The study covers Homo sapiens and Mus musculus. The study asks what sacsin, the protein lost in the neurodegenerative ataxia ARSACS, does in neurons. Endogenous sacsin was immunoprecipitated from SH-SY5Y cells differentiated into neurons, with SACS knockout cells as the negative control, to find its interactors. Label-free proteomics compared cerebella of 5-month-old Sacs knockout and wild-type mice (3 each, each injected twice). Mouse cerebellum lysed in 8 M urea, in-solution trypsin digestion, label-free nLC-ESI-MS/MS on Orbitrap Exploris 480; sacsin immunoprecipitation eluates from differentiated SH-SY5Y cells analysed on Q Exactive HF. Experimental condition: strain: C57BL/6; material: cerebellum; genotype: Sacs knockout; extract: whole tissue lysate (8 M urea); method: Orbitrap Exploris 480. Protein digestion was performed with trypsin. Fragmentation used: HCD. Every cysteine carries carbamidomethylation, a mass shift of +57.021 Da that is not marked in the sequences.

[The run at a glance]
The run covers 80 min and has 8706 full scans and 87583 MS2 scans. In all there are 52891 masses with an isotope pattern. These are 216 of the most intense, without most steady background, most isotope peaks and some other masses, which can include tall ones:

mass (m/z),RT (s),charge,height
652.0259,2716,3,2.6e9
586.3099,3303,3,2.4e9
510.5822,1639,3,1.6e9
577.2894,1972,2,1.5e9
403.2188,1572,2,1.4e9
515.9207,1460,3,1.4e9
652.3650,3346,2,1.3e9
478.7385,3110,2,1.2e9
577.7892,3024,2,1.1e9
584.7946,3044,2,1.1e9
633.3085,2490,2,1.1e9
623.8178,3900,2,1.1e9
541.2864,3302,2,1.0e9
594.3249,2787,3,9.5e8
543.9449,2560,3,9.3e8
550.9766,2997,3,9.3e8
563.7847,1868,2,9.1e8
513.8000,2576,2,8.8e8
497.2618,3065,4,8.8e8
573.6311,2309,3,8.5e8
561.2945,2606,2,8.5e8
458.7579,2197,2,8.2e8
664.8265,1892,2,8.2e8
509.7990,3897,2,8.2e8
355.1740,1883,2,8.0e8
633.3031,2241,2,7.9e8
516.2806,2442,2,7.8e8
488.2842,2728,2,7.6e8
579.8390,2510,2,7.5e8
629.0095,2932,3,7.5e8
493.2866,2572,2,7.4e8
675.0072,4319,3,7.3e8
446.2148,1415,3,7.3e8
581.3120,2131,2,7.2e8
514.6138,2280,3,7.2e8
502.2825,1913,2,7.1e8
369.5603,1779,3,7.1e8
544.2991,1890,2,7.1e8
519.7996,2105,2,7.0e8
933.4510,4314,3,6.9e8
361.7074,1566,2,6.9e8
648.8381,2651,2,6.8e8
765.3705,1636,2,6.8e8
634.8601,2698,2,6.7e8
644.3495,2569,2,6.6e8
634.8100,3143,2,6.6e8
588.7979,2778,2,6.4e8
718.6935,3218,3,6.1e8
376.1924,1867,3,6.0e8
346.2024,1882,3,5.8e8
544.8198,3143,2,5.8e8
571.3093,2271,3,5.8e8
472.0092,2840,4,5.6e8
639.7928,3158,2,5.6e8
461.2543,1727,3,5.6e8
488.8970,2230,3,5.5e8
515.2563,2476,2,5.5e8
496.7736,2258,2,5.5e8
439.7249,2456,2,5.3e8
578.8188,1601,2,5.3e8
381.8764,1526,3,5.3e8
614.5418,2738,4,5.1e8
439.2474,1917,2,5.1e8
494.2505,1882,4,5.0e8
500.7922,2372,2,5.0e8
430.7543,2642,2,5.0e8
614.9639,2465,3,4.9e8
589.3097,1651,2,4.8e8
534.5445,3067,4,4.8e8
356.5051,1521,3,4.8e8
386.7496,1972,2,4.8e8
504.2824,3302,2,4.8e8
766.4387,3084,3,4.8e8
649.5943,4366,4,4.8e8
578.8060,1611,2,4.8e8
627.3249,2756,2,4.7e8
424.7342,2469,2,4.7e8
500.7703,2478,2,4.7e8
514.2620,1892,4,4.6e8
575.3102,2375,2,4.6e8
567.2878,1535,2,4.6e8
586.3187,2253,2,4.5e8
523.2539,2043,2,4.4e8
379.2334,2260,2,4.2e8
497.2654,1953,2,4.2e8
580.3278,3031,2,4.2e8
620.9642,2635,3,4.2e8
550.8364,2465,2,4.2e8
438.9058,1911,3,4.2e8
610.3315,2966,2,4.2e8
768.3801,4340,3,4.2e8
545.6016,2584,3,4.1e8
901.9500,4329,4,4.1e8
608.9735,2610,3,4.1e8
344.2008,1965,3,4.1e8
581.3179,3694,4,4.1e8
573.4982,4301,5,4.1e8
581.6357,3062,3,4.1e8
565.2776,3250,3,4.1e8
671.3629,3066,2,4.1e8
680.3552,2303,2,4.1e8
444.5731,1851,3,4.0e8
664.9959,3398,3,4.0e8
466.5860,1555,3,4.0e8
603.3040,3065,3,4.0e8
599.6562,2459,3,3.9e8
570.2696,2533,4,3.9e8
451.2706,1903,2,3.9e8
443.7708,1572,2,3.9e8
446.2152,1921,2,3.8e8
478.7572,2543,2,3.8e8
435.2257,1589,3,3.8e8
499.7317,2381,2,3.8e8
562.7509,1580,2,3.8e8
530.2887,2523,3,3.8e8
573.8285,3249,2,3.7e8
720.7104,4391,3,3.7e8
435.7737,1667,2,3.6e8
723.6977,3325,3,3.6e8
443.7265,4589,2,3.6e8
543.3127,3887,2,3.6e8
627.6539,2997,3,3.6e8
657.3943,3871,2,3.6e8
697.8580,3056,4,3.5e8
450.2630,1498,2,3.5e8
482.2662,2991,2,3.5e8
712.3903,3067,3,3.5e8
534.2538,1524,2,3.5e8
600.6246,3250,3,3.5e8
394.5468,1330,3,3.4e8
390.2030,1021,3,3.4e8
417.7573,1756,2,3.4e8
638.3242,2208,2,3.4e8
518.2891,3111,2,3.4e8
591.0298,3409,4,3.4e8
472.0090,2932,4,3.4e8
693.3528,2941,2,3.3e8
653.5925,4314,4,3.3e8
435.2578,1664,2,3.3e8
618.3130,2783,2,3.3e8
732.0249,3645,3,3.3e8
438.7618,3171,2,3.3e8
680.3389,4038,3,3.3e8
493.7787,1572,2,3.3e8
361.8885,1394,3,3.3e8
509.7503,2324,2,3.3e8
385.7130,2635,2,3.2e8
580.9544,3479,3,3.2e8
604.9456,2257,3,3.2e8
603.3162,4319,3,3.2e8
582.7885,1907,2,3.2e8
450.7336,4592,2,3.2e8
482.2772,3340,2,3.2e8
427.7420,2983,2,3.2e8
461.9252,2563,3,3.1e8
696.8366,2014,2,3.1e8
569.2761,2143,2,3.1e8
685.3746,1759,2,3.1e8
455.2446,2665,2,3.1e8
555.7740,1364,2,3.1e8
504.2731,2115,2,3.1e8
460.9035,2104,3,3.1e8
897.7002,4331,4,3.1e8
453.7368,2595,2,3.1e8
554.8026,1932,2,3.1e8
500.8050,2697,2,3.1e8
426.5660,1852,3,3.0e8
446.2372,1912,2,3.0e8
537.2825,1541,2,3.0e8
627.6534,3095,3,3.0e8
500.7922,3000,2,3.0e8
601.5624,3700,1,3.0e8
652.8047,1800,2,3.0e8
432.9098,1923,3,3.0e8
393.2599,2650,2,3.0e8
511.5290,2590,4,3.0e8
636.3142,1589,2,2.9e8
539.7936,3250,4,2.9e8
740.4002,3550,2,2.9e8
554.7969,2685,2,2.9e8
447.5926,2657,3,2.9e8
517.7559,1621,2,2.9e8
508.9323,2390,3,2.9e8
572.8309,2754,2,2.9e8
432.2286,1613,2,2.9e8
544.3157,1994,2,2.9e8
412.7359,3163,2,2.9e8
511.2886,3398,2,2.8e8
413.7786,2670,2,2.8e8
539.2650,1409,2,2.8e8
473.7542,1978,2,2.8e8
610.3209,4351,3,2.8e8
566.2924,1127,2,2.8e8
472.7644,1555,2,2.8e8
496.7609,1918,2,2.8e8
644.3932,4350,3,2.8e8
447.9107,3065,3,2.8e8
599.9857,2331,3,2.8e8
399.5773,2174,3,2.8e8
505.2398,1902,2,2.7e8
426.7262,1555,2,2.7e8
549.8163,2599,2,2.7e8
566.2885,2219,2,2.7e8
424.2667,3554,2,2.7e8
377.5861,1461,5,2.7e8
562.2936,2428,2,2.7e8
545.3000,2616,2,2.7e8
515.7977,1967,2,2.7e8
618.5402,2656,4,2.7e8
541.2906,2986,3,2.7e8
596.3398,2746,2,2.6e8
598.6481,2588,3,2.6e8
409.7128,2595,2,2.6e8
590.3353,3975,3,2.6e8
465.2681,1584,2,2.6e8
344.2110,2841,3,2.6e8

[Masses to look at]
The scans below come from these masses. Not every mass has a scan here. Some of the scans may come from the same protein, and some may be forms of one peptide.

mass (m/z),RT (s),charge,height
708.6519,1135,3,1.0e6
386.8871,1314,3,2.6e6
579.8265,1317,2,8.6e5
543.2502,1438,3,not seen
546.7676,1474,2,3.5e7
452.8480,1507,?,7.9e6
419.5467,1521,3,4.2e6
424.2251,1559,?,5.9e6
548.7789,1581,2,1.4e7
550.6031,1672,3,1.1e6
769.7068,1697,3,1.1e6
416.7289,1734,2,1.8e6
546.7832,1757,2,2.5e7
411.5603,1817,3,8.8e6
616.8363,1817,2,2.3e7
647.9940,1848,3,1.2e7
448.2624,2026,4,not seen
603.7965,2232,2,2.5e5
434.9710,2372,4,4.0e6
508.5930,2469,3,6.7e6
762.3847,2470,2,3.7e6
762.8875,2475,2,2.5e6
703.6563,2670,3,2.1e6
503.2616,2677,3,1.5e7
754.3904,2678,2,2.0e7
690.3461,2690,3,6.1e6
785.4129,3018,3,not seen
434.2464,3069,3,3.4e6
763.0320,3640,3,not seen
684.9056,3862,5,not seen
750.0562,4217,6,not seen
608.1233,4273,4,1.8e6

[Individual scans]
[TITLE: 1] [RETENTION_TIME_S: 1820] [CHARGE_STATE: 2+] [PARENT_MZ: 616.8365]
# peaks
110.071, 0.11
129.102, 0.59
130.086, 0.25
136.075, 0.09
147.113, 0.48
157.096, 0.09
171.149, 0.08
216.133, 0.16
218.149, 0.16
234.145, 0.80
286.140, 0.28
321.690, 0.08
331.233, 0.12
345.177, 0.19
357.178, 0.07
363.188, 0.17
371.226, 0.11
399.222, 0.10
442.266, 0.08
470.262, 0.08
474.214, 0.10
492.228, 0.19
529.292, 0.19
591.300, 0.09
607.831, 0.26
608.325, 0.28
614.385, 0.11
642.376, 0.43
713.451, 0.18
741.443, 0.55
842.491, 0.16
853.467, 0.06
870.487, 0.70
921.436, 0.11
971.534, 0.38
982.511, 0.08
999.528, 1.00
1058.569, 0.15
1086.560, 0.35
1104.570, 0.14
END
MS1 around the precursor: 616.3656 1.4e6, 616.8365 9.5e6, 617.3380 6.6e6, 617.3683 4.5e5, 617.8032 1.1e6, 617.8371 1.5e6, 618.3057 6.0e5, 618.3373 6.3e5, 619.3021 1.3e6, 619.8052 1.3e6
Proposed peptide: RMLQLVEESK, very high
Marked peaks:
y1-H2O 129.102
y1-NH3 130.086
y1 147.113
y2-H2O 216.133
y2 234.145
b5++ 321.690
y3-H2O 345.177
y3 363.188
b6++ 371.226
internal-QLVE 470.262
y4-H2O 474.214
y4 492.228
b4 529.292
y5 591.300
precursor-H2O++ 607.831
precursor-NH3++ 608.325
b5 642.376
a6 713.451
b6 741.443
a7 842.491
b7-NH3 853.467
b7 870.487
a8 971.534
b8-NH3 982.511
b8 999.528
a9 1058.569
b9 1086.560

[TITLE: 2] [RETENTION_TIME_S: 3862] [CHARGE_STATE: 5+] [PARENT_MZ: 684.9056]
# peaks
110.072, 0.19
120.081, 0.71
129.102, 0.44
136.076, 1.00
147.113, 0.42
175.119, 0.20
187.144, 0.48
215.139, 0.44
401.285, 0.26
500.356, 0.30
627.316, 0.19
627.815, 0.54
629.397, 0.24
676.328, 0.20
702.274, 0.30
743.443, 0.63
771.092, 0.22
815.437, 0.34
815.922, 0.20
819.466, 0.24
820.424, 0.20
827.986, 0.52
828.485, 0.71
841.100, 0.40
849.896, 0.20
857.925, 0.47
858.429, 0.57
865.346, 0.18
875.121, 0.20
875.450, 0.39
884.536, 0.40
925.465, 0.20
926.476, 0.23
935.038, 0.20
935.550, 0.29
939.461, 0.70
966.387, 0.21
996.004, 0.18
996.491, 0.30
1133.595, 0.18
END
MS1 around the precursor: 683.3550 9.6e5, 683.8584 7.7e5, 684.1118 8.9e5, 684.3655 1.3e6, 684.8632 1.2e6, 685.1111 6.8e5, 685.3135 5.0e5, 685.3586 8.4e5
Proposed peptide: none found

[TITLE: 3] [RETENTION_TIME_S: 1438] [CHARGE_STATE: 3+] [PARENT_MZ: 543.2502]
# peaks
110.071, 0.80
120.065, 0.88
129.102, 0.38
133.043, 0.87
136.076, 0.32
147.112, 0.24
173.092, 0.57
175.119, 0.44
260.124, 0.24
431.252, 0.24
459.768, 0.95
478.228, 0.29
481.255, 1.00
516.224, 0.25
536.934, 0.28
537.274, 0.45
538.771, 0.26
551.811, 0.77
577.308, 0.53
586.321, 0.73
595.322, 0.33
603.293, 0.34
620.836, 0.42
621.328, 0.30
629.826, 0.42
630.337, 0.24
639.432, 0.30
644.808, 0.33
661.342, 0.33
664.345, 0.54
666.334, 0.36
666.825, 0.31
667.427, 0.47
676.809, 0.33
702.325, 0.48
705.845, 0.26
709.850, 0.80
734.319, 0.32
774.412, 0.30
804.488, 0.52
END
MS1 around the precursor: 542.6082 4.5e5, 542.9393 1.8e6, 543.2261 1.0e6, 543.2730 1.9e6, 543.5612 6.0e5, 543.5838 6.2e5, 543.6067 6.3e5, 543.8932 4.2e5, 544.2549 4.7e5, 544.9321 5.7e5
Proposed peptide: none found

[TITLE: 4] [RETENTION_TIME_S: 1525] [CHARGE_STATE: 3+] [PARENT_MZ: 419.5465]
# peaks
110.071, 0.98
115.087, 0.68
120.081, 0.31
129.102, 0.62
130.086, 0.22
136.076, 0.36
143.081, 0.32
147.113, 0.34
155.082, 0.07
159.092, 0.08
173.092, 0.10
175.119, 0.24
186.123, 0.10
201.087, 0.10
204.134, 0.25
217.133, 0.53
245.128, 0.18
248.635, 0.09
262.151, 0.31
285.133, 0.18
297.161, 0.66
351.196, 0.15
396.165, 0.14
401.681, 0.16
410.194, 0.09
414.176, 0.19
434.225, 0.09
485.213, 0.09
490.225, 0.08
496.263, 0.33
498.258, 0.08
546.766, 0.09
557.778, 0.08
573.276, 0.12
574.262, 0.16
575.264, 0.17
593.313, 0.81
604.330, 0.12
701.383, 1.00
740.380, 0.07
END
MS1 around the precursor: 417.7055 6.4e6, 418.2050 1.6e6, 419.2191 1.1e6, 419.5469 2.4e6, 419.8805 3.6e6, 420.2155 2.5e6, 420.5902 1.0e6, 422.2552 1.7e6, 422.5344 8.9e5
Proposed peptide: AAEFHPGLTEGK, very high
Marked peaks:
immonium H 110.071
a2 115.087
immonium F 120.081
y1-H2O 129.102
y1-NH3 130.086
b2 143.081
y1 147.113
internal-PG 155.082
internal-AE-CO 173.092
y2-H2O 186.123
internal-AE 201.087
y2 204.134
internal-FH 285.133
y7++ 351.196
internal-EFH-H2O 396.165
internal-EFH 414.176
y4 434.225
internal-AEFH 485.213
internal-PGLTE 498.258
y10++ 557.778
y6 604.330
y7 701.383

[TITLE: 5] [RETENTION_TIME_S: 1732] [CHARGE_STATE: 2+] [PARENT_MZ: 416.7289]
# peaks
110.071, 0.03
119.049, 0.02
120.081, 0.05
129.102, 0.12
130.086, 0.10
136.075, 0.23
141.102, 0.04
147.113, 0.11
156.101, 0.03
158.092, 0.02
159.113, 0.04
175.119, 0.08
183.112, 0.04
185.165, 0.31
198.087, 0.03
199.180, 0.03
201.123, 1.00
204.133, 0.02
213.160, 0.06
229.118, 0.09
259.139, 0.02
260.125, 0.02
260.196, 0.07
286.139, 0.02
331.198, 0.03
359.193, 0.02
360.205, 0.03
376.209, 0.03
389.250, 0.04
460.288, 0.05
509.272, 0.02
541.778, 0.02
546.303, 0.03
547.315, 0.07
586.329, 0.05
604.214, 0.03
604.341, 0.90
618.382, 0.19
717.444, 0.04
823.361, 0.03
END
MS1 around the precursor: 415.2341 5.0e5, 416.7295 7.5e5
Proposed peptide: DIGSALTR, very high
Marked peaks:
y1-NH3 158.092
y1 175.119
a2 201.123
b2 229.118
y2-NH3 259.139
b3 286.139
y3 389.250
y4 460.288
y5 547.315
y6-H2O 586.329
y6 604.341

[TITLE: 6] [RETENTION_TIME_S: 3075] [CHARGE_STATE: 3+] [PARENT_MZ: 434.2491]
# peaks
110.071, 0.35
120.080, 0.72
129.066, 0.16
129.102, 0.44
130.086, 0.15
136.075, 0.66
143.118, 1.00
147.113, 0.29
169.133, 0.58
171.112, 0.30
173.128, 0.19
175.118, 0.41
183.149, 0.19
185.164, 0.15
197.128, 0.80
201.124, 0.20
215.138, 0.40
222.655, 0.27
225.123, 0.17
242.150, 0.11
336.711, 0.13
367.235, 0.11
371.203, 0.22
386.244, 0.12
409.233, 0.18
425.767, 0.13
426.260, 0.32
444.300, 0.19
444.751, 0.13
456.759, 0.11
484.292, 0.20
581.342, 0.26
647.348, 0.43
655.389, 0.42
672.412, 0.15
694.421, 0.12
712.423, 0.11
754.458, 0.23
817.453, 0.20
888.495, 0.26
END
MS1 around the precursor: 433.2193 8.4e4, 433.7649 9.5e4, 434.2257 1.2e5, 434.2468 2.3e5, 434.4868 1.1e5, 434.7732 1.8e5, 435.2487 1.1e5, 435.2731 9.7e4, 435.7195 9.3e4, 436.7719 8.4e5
Proposed peptide: ELGIAGLYLHSK, high
Marked peaks:
immonium H 110.071
y1-H2O 129.102
y1-NH3 130.086
immonium Y 136.075
y1 147.113
a2 215.138
b2-H2O 225.123
internal-GIA 242.150
y3 371.203
y7++ 409.233
y8++ 444.751
y4 484.292
y5 647.348
b8 817.453
y8 888.495

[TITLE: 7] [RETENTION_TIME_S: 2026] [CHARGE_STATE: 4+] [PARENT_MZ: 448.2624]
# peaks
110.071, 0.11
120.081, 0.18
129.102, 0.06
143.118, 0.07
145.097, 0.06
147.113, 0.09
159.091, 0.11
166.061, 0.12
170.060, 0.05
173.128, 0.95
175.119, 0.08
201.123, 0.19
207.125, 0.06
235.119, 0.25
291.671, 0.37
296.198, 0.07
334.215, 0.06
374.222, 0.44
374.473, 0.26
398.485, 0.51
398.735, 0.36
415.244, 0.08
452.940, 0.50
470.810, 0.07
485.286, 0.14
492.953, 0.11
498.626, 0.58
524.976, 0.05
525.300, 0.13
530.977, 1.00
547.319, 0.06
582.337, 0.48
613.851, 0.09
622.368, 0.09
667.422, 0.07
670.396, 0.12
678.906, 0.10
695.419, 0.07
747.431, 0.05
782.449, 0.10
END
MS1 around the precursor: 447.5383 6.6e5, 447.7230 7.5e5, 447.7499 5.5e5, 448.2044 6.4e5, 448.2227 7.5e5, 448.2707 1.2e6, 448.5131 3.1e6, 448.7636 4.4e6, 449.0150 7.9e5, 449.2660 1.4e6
Proposed peptide: LLSHGKKPFSQHVRR, high
Marked peaks:
immonium H 110.071
immonium F 120.081
y1 175.119
b3-H2O 296.198
y12+++ 492.953
y11++ 670.396
y5 695.419
y6 782.449

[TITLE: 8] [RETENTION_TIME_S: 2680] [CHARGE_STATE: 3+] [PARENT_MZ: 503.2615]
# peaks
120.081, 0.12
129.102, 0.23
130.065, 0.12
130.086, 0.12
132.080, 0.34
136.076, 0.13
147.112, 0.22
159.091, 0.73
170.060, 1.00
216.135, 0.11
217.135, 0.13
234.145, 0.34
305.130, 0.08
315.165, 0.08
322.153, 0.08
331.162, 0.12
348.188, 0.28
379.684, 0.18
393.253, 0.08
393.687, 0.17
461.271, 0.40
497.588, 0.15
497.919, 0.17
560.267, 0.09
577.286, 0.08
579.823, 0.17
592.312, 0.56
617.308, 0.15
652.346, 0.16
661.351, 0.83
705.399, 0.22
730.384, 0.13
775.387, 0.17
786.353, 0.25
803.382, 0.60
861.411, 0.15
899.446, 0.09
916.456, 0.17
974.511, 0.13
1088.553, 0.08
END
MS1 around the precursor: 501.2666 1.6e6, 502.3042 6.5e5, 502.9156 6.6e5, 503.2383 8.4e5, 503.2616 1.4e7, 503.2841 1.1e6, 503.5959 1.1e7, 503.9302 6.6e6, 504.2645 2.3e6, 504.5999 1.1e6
Proposed peptide: WYRAPEIMLNSK, very high
Marked peaks:
y1-H2O 129.102
y1-NH3 130.086
immonium Y 136.076
y1 147.112
immonium W 159.091
y2-H2O 216.135
y2 234.145
internal-LNS 315.165
a2 322.153
y3-NH3 331.162
y3 348.188
y4 461.271
precursor-NH3+++ 497.588
precursor-NH3+++ 13C 497.919
b4-NH3 560.267
b4 577.286
y10++ 579.823
y5 592.312
y11-H2O++ 652.346
y11++ 661.351
y6 705.399
a6 775.387
b6-NH3 786.353
b6 803.382
b7-NH3 899.446

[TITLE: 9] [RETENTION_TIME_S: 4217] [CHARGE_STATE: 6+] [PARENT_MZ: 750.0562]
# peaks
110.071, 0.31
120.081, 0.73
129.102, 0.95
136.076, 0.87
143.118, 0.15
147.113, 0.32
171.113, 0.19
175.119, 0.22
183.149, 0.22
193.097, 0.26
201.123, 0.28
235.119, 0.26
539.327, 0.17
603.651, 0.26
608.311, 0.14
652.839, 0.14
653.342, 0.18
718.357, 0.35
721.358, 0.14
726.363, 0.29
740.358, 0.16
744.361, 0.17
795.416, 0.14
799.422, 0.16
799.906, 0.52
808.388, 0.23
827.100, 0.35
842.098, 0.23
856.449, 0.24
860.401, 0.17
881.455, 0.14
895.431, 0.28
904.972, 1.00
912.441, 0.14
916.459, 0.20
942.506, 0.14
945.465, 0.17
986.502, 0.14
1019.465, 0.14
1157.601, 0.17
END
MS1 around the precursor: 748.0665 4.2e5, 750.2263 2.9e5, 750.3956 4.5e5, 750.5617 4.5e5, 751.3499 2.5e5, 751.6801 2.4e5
Proposed peptide: GYPHWPARIDELPEGAVKPPANKYPIFFFGTHETAFLGPK, high
Marked peaks:
immonium H 110.071
immonium F 120.081
y1-H2O 129.102
immonium Y 136.076
internal-AV-CO 143.118
y1 147.113
internal-AV 171.113
a2 193.097
internal-PH 235.119
y16+++ 603.651
y12++ 652.839
y12++ 13C 653.342
b12++ 718.357
y13++ 726.363
b22+++ 799.422
y14++ 799.906
y22+++ 827.100
b23+++ 842.098
y15++ 856.449
b16++ 895.431
y16++ 904.972
y17++ 986.502
y11 1157.601

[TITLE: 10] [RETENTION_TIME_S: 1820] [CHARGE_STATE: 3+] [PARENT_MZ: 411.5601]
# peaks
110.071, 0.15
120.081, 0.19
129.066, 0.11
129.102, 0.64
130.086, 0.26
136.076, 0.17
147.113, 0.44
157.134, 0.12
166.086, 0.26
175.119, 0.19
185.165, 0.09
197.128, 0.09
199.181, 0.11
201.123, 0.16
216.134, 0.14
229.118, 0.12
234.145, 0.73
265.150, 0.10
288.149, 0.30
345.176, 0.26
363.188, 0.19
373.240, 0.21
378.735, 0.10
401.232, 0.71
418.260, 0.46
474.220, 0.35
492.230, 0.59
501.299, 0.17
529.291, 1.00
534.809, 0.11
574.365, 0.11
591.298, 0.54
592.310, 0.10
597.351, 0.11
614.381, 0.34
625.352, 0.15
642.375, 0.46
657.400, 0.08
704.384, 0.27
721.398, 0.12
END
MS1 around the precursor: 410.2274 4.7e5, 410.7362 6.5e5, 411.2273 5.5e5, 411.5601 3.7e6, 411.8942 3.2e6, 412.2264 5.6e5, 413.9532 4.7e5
Same neutral mass as scan 1, in a different charge state and at about the same time. The peaks in common include scan 1's b4, b5, y1, y2, y3, y4 and y5.
Proposed peptide: RMLQLVEESK, very high
Marked peaks:
y1-H2O 129.102
y1-NH3 130.086
y1 147.113
b3++ 201.123
y2-H2O 216.134
internal-VE 229.118
y2 234.145
b4++ 265.150
b2 288.149
y3-H2O 345.176
y3 363.188
a3 373.240
b3 401.232
y4-H2O 474.220
y4 492.230
a4 501.299
b4 529.291
y5 591.298
a5 614.381
b5-NH3 625.352
b5 642.375
y6 704.384

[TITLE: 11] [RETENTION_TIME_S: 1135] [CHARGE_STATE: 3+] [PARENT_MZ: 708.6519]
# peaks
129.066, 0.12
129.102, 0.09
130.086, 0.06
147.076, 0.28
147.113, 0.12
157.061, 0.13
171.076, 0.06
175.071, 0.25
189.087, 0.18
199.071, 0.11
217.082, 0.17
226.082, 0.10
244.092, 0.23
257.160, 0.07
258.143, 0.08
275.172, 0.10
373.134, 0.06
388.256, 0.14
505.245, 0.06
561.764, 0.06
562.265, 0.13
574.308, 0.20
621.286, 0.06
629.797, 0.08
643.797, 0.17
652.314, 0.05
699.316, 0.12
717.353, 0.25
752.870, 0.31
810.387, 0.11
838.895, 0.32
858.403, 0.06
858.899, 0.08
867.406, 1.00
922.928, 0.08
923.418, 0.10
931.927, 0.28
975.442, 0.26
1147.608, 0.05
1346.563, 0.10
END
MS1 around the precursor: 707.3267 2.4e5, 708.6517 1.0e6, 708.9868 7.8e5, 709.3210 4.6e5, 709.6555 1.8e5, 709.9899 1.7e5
Proposed peptide: SSSEGGDAGNDTRNTTADLQK, very high
Marked peaks:
internal-AG 129.066
y1-H2O 129.102
y1-NH3 130.086
a2 147.076
y1 147.113
b2-H2O 157.061
b2 175.071
internal-SE-CO 189.087
internal-SE-H2O 199.071
internal-SE 217.082
b3-H2O 244.092
y2-H2O 257.160
y2-NH3 258.143
y2 275.172
b4-H2O 373.134
y3 388.256
y10++ 574.308
y13++ 717.353
y14++ 752.870
y15++ 810.387
y16++ 838.895
y17-H2O++ 858.403
y17-NH3++ 858.899
y17++ 867.406
y18-H2O++ 922.928
y18-NH3++ 923.418
y18++ 931.927
y19++ 975.442
y10 1147.608

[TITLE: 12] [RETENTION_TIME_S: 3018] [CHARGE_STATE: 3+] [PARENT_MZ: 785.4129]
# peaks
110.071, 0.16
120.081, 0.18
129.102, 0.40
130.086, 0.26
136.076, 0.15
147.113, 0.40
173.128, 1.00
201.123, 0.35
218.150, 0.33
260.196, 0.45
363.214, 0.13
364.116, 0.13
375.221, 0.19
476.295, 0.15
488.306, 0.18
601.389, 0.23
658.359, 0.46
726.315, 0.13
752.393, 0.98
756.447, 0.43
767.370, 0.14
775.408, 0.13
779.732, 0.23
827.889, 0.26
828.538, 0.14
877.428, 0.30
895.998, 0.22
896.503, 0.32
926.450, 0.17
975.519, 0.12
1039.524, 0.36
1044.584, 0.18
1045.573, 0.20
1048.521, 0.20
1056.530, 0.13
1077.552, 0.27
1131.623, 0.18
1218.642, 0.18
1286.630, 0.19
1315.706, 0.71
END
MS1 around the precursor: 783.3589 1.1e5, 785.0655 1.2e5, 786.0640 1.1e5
Proposed peptide: SLTM[Oxidation]DPHKLPSSSEQVILDLK, very high
Marked peaks:
immonium H 110.071
y1-H2O 129.102
y1-NH3 130.086
y1 147.113
a2 173.128
b2 201.123
y2 260.196
internal-PHK 363.214
internal-TM[Oxidation]D 364.116
y3 375.221
internal-PHKL 476.295
y4 488.306
y5 601.389
y12++ 658.359
precursor-NH3+++ 779.732
b15++ 827.889
b16++ 877.428
y16++ 895.998
y16++ 13C 896.503
b8 926.450
b9-CH4SO 975.519
b9 1039.524
y9 1044.584
y19++ 1077.552
y10 1131.623
y11 1218.642
y12 1315.706

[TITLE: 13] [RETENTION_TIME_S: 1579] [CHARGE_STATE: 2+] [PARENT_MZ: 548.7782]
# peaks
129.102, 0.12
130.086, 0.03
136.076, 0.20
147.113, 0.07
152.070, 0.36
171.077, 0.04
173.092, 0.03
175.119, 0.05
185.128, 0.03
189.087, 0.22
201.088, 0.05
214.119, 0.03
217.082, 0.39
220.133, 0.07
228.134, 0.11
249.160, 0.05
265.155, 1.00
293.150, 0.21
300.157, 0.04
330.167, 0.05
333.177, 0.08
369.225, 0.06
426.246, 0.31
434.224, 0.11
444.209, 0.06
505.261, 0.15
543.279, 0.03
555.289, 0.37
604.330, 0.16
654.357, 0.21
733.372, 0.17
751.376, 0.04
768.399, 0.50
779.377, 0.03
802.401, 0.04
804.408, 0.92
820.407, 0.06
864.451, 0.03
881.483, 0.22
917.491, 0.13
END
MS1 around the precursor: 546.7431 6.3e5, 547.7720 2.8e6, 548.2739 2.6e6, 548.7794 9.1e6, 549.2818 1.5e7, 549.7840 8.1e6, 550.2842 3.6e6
Proposed peptide: YISIGSEAEK, moderate
Marked peaks:
y1-H2O 129.102
y1-NH3 130.086
immonium Y 136.076
y1 147.113
a2 249.160
y3-NH3 330.167
y7 733.372
y8-H2O 802.401
y8 820.407

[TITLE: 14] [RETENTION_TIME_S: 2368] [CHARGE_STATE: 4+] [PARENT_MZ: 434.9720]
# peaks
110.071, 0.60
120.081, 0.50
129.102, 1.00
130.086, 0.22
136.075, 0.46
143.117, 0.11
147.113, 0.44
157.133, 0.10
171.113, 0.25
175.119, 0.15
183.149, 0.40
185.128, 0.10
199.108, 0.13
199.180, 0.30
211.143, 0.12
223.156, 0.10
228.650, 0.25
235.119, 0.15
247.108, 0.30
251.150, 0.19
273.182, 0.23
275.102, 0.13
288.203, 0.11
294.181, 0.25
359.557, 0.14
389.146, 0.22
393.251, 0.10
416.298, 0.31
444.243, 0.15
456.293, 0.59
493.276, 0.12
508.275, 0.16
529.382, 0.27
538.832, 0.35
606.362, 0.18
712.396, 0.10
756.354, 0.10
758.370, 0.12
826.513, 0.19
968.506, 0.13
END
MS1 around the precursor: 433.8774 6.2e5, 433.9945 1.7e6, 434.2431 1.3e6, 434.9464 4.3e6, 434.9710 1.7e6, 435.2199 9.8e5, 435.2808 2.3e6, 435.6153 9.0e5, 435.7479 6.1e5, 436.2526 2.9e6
Proposed peptide: QYDPHKPISYDVFK, very high
Marked peaks:
immonium H 110.071
immonium F 120.081
y1-H2O 129.102
y1-NH3 130.086
immonium Y 136.075
y1 147.113
b2-NH3 275.102
y2 294.181
b3-H2O 389.146
y3 393.251
y11+++ 444.243
y4 508.275
y6 758.370
y8 968.506

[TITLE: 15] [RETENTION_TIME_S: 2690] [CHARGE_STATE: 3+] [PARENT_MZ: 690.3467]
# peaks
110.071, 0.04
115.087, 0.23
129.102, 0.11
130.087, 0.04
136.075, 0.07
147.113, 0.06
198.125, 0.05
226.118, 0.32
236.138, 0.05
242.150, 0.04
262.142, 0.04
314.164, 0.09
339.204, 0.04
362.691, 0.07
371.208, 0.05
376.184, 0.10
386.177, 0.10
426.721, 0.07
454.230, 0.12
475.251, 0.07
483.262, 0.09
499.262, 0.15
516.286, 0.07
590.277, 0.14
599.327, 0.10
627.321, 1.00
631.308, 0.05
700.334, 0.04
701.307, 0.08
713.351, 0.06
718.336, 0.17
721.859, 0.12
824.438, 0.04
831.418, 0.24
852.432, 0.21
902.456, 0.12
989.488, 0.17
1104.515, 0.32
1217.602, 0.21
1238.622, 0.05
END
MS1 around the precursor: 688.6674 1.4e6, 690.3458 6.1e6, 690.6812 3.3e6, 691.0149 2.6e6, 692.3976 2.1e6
Proposed peptide: GRGDIQPQLDSALQDVNDK, very high
Marked peaks:
y1-H2O 129.102
y1-NH3 130.087
y1 147.113
internal-QP-CO 198.125
internal-QP 226.118
internal-IQ 242.150
y2 262.142
b6++ 314.164
internal-IQP 339.204
b7++ 362.691
y3 376.184
b4 386.177
b8++ 426.721
internal-DIQP 454.230
y4 475.251
b9++ 483.262
b5 499.262
y5 590.277
a6 599.327
b6 627.321
y6-NH3 701.307
y13-NH3++ 713.351
y6 718.336
y13++ 721.859
a8 824.438
y7 831.418
b8 852.432
y8 902.456
y9 989.488
y10 1104.515
y11 1217.602
b12 1238.622

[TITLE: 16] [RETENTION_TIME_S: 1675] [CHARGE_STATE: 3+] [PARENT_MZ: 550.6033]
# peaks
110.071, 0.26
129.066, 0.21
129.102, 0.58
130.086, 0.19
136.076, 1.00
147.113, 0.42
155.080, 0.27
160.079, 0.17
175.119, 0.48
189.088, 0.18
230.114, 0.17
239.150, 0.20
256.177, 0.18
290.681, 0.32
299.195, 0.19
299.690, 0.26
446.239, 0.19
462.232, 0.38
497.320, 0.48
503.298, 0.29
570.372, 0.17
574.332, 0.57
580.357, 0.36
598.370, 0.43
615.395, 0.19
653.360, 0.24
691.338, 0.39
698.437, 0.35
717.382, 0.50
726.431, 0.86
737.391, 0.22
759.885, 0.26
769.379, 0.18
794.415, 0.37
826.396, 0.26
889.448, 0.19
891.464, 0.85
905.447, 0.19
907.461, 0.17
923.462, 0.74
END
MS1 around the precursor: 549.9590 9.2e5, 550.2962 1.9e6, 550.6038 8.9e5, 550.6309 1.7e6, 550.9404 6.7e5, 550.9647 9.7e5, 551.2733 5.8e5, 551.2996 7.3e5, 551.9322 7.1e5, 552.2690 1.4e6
Proposed peptide: MTESHLM[Oxidation]VTSQTLR, low
Marked peaks:
immonium H 110.071
y1 175.119
y13++ 759.885

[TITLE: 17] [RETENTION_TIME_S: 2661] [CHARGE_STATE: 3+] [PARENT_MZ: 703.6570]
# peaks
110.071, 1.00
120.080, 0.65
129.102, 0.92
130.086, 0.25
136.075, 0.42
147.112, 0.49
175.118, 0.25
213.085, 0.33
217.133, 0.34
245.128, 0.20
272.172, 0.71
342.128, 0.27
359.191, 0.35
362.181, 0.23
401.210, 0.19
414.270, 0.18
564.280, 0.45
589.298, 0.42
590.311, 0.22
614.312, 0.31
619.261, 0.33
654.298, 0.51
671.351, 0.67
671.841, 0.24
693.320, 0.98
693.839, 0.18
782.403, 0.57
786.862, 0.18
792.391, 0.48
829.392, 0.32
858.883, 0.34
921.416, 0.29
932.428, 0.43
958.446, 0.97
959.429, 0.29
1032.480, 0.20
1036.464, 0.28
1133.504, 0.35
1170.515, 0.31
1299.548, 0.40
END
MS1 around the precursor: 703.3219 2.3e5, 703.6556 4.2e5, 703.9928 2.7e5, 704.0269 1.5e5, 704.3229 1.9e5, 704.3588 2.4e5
Proposed peptide: EPCLHPLEPDEVEYEPR, very high
Marked peaks:
immonium H 110.071
immonium Y 136.075
y1 175.118
internal-PD 213.085
y2 272.172
internal-EPD 342.128
y3 401.210
y4 564.280
b5-H2O 619.261
y5 693.320
y6 792.391
b7-H2O 829.392
y7 921.416
b8-H2O 958.446
y8 1036.464
y9 1133.504
b10-H2O 1170.515
b11-H2O 1299.548

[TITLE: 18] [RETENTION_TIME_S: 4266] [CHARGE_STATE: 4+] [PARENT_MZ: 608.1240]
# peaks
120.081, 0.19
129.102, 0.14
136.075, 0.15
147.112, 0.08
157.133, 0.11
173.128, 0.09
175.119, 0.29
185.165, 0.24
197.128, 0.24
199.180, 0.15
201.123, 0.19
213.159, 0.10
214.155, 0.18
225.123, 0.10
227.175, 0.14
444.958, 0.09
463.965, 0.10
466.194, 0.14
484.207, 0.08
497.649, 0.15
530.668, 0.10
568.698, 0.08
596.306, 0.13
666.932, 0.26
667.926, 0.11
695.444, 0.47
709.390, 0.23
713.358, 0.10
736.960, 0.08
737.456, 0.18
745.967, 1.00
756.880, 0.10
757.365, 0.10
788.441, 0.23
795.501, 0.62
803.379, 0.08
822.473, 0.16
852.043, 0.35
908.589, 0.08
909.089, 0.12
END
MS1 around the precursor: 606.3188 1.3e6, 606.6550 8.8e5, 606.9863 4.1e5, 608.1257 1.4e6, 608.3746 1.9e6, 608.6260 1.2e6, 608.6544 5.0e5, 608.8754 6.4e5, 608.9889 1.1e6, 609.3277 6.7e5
Proposed peptide: QLDSGLLLVTGPLVINRVPLRR, high
Marked peaks:
internal-VT-CO 173.128
y1 175.119
internal-LV-CO 185.165
internal-VP 197.128
internal-LL-CO 199.180
internal-VT 201.123
internal-LV 213.159
a2 214.155
b2-NH3 225.123
internal-LL 227.175
y11+++ 444.958
y12+++ 463.965
b5-NH3 484.207
y13+++ 497.649
y14+++ 530.668
b6-H2O 596.306
y11++ 666.932
y12++ 695.444
b7-H2O 709.390
y13-H2O++ 736.960
y13-NH3++ 737.456
y13++ 745.967
y14++ 795.501
b8-H2O 822.473
y15++ 852.043
y16++ 908.589
y16++ 13C 909.089

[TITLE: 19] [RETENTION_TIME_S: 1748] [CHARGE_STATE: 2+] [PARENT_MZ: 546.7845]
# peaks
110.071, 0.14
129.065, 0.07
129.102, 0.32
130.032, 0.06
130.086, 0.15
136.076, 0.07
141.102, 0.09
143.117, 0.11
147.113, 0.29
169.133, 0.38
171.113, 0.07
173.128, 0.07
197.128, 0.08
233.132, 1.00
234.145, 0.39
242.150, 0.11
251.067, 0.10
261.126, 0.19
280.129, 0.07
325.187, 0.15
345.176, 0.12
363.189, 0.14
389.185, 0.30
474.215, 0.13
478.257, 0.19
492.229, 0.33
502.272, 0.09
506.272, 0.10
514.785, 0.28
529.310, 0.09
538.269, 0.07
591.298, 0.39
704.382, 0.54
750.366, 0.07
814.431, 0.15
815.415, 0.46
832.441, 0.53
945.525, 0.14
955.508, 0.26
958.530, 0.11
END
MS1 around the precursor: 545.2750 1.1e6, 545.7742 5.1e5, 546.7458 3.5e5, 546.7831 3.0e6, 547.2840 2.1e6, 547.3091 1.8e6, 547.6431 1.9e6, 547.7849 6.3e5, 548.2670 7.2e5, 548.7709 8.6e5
Relative to scan 1, the neutral mass is about 140.10 Da lighter. The peaks in common include that scan's y1, y2, y3, y4 and y5. Moved by the same mass: scan 1's b4 to 389.185 (b3 here), b5 to 502.272 (b4 here).
Proposed peptide: M[Oxidation]LQLVEESK, very high
Marked peaks:
y1-H2O 129.102
y1-NH3 130.086
y1 147.113
b2-CH4SO 197.128
a2 233.132
y2 234.145
internal-LQ 242.150
b2 261.126
b3-CH4SO 325.187
y3-H2O 345.176
y3 363.189
b3 389.185
y4-H2O 474.215
y4 492.229
b4 502.272
precursor-CH4SO++ 514.785
precursor-NH3++ 538.269
y5 591.298
y6 704.382
y7-H2O 814.431
y7-NH3 815.415
y7 832.441
y8 945.525

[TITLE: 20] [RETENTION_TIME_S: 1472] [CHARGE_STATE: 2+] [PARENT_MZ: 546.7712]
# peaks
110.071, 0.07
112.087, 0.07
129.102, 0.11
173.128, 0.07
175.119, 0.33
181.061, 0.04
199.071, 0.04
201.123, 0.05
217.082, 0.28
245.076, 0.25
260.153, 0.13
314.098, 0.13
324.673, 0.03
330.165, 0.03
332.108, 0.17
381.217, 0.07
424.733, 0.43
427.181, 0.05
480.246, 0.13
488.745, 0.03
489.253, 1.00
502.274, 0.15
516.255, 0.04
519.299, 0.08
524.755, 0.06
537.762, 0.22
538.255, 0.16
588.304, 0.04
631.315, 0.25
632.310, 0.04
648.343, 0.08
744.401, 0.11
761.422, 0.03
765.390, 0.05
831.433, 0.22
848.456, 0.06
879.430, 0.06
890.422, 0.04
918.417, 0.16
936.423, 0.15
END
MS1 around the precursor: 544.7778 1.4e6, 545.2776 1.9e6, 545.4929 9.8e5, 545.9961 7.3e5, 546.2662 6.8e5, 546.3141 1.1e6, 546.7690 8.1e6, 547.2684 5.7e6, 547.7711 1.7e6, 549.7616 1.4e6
Proposed peptide: DESLESTRR, high
Marked peaks:
immonium R-NH3 112.087
internal-SL-CO 173.128
y1 175.119
internal-SL 201.123
a2 217.082
b2 245.076
y4++ 260.153
b3-H2O 314.098
y5++ 324.673
internal-ESL 330.165
b3 332.108
y6++ 381.217
y7++ 424.733
b4-H2O 427.181
y8-H2O++ 480.246
y8++ 489.253
y4-NH3 502.274
y4 519.299
precursor-H2O++ 537.762
precursor-NH3++ 538.255
y5-NH3 631.315
y5 648.343
y6-NH3 744.401
y6 761.422
y7-NH3 831.433
y7 848.456
a8 890.422
b8 918.417

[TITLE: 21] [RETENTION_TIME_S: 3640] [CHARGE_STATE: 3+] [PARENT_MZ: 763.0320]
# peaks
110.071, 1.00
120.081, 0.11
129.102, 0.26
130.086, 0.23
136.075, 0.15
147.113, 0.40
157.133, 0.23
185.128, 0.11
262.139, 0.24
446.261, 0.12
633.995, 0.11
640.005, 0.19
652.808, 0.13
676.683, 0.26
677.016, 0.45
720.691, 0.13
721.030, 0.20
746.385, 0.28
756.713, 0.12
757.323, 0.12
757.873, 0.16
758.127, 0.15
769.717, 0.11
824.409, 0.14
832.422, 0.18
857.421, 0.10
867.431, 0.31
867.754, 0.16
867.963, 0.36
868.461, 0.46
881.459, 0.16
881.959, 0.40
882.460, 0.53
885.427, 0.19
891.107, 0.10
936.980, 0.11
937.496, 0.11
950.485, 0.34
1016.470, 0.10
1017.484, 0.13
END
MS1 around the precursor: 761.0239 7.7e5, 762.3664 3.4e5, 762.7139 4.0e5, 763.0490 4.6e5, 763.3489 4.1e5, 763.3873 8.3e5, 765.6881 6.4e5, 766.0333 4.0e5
Proposed peptide: LLPMQVDGEPWM[Oxidation]QPQCTIK, low
Marked peaks:
y1-H2O 129.102
y1-NH3 130.086
y1 147.113
y10++ 652.808
y6 746.385
y7-NH3 857.421

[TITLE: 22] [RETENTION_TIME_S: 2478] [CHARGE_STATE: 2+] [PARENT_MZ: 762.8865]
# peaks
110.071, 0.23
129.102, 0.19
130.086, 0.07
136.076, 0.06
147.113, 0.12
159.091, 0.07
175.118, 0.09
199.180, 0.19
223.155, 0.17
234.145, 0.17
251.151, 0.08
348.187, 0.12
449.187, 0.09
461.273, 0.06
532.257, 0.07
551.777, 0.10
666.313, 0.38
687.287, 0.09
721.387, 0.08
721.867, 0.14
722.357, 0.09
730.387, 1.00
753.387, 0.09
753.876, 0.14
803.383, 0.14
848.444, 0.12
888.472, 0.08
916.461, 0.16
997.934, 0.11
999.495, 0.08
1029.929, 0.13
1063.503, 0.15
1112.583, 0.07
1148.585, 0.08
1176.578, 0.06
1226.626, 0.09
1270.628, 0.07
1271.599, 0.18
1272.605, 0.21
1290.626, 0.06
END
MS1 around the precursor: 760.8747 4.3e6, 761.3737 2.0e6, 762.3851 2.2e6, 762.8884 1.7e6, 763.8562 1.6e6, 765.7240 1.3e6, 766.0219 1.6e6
Proposed peptide: WYRAPEIM[Oxidation]LNSK via the M+1 peak, very high
Marked peaks:
y1-H2O 129.102
y1-NH3 130.086
immonium Y 136.076
y1 147.113
immonium W 159.091
y2 234.145
y3 348.187
y4 461.273
b8++ 532.257
y6 721.387
precursor-CH4SO++ 730.387
precursor-H2O++ 753.387
precursor-NH3++ 753.876
b6 803.383
a7 888.472
b7 916.461
b8 1063.503
b9-CH4SO 1112.583
a9 1148.585
b9 1176.578
b10-CH4SO 1226.626
b10-H2O 1272.605
b10 1290.626

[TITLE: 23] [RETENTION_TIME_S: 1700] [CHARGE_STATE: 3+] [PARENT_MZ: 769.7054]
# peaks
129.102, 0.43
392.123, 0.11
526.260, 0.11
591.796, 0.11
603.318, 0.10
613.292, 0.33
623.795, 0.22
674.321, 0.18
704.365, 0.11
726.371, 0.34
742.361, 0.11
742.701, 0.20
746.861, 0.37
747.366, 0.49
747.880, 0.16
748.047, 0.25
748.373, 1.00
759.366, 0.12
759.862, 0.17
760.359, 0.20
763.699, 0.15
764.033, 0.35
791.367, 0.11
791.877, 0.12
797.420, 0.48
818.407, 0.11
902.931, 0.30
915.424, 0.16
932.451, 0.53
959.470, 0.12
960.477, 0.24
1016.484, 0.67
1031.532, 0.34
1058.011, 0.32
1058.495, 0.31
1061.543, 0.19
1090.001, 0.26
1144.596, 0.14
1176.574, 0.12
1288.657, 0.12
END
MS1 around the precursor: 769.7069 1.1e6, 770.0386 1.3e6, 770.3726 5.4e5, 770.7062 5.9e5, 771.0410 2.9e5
Proposed peptide: KM[Oxidation]NISRQEQDTYALSSYTR, very high
Marked peaks:
y4 526.260
y5 613.292
b10++ 623.795
b11++ 674.321
y6 726.371
b12-H2O++ 746.861
b12-H2O++ 13C 747.366
precursor-CH4SO+++ 748.373
precursor-H2O+++ 763.699
precursor-NH3+++ 764.033
b13++ 791.367
y7 797.420
y15++ 902.931
y16++ 959.470
y8 960.477
b17++ 1016.484
b18-H2O++ 1058.011
b18-NH3++ 1058.495
y9 1061.543
y18++ 1090.001
y10 1176.574

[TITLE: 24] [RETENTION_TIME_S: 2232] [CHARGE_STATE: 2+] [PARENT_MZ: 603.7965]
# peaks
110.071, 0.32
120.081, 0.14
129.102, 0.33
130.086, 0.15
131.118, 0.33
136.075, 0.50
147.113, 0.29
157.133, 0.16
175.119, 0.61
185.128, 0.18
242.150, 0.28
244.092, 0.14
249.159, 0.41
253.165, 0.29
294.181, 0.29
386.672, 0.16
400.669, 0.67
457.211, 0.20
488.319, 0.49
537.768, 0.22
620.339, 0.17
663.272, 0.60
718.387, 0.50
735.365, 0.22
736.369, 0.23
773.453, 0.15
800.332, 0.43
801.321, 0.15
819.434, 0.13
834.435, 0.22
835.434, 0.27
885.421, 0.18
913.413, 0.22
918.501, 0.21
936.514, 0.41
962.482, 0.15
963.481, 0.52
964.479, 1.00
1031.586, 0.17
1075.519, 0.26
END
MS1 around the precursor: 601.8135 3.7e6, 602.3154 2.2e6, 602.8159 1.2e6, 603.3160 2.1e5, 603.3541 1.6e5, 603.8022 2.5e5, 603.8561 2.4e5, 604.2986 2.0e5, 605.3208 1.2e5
Proposed peptide: [Acetyl]-ARDYDHLFK, high
Marked peaks:
immonium H 110.071
immonium F 120.081
y1-H2O 129.102
y1-NH3 130.086
immonium Y 136.075
y1 147.113
y2 294.181
b6++ 400.669
b7++ 457.211
b5 663.272
b6 800.332
a7 885.421
b7 913.413

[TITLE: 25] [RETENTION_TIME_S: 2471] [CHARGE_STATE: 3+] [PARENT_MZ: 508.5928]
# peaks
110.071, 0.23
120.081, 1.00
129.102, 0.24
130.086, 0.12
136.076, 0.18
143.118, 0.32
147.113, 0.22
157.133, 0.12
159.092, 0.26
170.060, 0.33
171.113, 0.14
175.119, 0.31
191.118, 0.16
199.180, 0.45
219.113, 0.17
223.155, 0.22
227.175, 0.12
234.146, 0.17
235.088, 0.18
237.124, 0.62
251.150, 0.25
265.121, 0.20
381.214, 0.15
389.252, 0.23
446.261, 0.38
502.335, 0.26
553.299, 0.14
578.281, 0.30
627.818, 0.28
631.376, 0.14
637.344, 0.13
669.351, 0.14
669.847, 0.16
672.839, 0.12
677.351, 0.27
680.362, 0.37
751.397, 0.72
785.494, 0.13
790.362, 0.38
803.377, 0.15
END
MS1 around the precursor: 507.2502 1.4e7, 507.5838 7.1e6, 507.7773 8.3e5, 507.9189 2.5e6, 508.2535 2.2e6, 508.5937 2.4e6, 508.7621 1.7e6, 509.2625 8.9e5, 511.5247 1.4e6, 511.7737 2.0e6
Relative to scan 8, this peptide measures about 15.99 Da heavier. The peaks in common include scan 8's b6, y1 and y2. Shifted by that mass, divided by the ion's charge: that scan's y11++ to 669.351.
Proposed peptide: WYRAPEIM[Oxidation]LNSK, high
Marked peaks:
y1-H2O 129.102
y1-NH3 130.086
immonium Y 136.076
y1 147.113
immonium W 159.092
y2 234.146
y11-CH4SO++ 637.344
y11++ 669.351
y11++ 13C 669.847
b6 803.377

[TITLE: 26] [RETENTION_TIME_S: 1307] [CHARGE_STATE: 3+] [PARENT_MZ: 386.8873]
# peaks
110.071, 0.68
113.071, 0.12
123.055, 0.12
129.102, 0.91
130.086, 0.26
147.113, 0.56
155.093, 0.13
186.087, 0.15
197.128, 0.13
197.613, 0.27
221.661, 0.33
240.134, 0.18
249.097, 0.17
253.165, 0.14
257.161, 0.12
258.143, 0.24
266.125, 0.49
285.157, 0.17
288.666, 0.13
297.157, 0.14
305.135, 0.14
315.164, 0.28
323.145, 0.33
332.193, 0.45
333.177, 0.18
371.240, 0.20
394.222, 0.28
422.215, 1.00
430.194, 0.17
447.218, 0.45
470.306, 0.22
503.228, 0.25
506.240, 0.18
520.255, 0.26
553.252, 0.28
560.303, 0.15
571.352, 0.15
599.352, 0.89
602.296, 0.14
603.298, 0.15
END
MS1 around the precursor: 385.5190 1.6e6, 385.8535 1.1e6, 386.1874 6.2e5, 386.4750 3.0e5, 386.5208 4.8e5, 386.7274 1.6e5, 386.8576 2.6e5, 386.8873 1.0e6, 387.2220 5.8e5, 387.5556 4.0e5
Proposed peptide: IRTVEINGEK, very high
Marked peaks:
y1-H2O 129.102
y1-NH3 130.086
y1 147.113
b2-NH3 253.165
y2-H2O 258.143
internal-ING 285.157
y8+++ 297.157
y3-H2O 315.164
y3 333.177
b3 371.240
y4-NH3 430.194
y4 447.218
b4 470.306
y5 560.303
a5 571.352
b5 599.352

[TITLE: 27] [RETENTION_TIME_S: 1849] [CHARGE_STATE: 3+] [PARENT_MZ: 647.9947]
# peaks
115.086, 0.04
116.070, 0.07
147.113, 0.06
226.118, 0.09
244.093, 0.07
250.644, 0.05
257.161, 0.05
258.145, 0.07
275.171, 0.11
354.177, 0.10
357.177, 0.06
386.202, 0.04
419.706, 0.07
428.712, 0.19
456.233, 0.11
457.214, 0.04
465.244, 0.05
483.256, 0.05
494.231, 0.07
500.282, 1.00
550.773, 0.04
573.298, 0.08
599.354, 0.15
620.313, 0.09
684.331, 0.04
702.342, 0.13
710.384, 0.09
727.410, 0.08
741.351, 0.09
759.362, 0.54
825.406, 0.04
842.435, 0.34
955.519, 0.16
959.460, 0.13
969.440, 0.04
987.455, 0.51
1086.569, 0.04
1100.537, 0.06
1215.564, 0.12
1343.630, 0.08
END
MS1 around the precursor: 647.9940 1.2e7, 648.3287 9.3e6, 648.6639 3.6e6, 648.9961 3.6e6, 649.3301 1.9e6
Proposed peptide: LRSSEEGPMLDQVPQQK, very high
Marked peaks:
y1 147.113
internal-PQ 226.118
internal-DQ 244.093
y4++ 250.644
y2-H2O 257.161
y2-NH3 258.145
y2 275.171
internal-PQQ 354.177
internal-LDQ 357.177
y3-NH3 386.202
b8-H2O++ 419.706
b8++ 428.712
internal-PMLD 457.214
y4-NH3 483.256
b9++ 494.231
y4 500.282
b10++ 550.773
b5 573.298
y5 599.354
b6-H2O 684.331
b6 702.342
y6-NH3 710.384
y6 727.410
b7-H2O 741.351
b7 759.362
y7-NH3 825.406
y7 842.435
y8 955.519
a9 959.460
b9-H2O 969.440
b9 987.455
y9 1086.569
b10 1100.537
b11 1215.564
b12 1343.630

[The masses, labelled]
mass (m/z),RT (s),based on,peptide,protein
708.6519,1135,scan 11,SSSEGGDAGNDTRNTTADLQK,Hdgfl3
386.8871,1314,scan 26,IRTVEINGEK,Rab35
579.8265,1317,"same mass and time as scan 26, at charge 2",IRTVEINGEK,Rab35
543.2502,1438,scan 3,unassigned,-
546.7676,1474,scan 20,DESLESTRR,Snap25 (or a close relative)
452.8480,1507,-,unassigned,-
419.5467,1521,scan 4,AAEFHPGLTEGK,Map4
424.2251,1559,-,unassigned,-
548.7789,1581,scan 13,YISIGSEAEK (uncertain),"LNPEP, if the peptide is right"
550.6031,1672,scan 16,MTESHLM[Oxidation]VTSQTLR (uncertain),"Appl2, if the peptide is right"
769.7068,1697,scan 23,KM[Oxidation]NISRQEQDTYALSSYTR,Acat1
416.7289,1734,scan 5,DIGSALTR,Mtss2
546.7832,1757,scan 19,M[Oxidation]LQLVEESK,Snap25
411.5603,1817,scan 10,RMLQLVEESK,Snap25
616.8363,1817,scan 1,RMLQLVEESK,Snap25
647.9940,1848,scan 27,LRSSEEGPMLDQVPQQK,Map4
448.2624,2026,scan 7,LLSHGKKPFSQHVRR,Rpl6
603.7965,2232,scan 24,[Acetyl]-ARDYDHLFK,Rab35
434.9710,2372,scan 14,QYDPHKPISYDVFK,Dgkg
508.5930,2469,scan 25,WYRAPEIM[Oxidation]LNSK,Mapk1 (or a close relative)
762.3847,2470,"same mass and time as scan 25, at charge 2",WYRAPEIM[Oxidation]LNSK,Mapk1 (or a close relative)
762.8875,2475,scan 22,WYRAPEIM[Oxidation]LNSK via the M+1 peak,Mapk1 (or a close relative)
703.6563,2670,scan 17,EPCLHPLEPDEVEYEPR,LNPEP
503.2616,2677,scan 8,WYRAPEIMLNSK,Mapk1 (or a close relative)
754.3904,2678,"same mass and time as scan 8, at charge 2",WYRAPEIMLNSK,Mapk1 (or a close relative)
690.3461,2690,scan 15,GRGDIQPQLDSALQDVNDK,Mtss1
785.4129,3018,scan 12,SLTM[Oxidation]DPHKLPSSSEQVILDLK,Mtss1
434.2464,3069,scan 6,ELGIAGLYLHSK,Map4
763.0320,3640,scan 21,LLPMQVDGEPWM[Oxidation]QPQCTIK (uncertain),"Dgkg, if the peptide is right"
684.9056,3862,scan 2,unassigned,-
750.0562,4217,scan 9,GYPHWPARIDELPEGAVKPPANKYPIFFFGTHETAFLGPK,Hdgfl3
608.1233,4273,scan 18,QLDSGLLLVTGPLVINRVPLRR,Rpl6

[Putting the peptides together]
- Scans 1, 10, 19 and 20: 3 peptides of Synaptosomal-associated protein 25 (Snap25, P60879). These scans cover residues 23-40 of its 206 residues. 1 of the peptides could also come from a close relative.
- Scans 4, 6 and 27: 3 peptides of Microtubule-associated protein (Map4, E9PZ43). These scans cover residues 130-141, 274-290 and 409-420 of its 933 residues.
- Scans 7 and 18: 2 peptides of Large ribosomal subunit protein eL6 (Rpl6, P47911). These scans cover residues 133-147 and 175-196 of its 296 residues.
- Scans 9 and 11: 2 peptides of Hepatoma-derived growth factor-related protein 3 (Hdgfl3, Q9JMG7). These scans cover residues 21-60 and 177-197 of its 202 residues.
- Scans 12 and 15: 2 peptides of Protein MTSS 1 (Mtss1, Q8R1S4). These scans cover residues 158-176 and 232-252 of its 759 residues.
- Scans 24 and 26: 2 peptides of Ras-related protein Rab-35 (Rab35, Q6PHN9). These scans cover residues 2-10 and 47-56 of its 201 residues.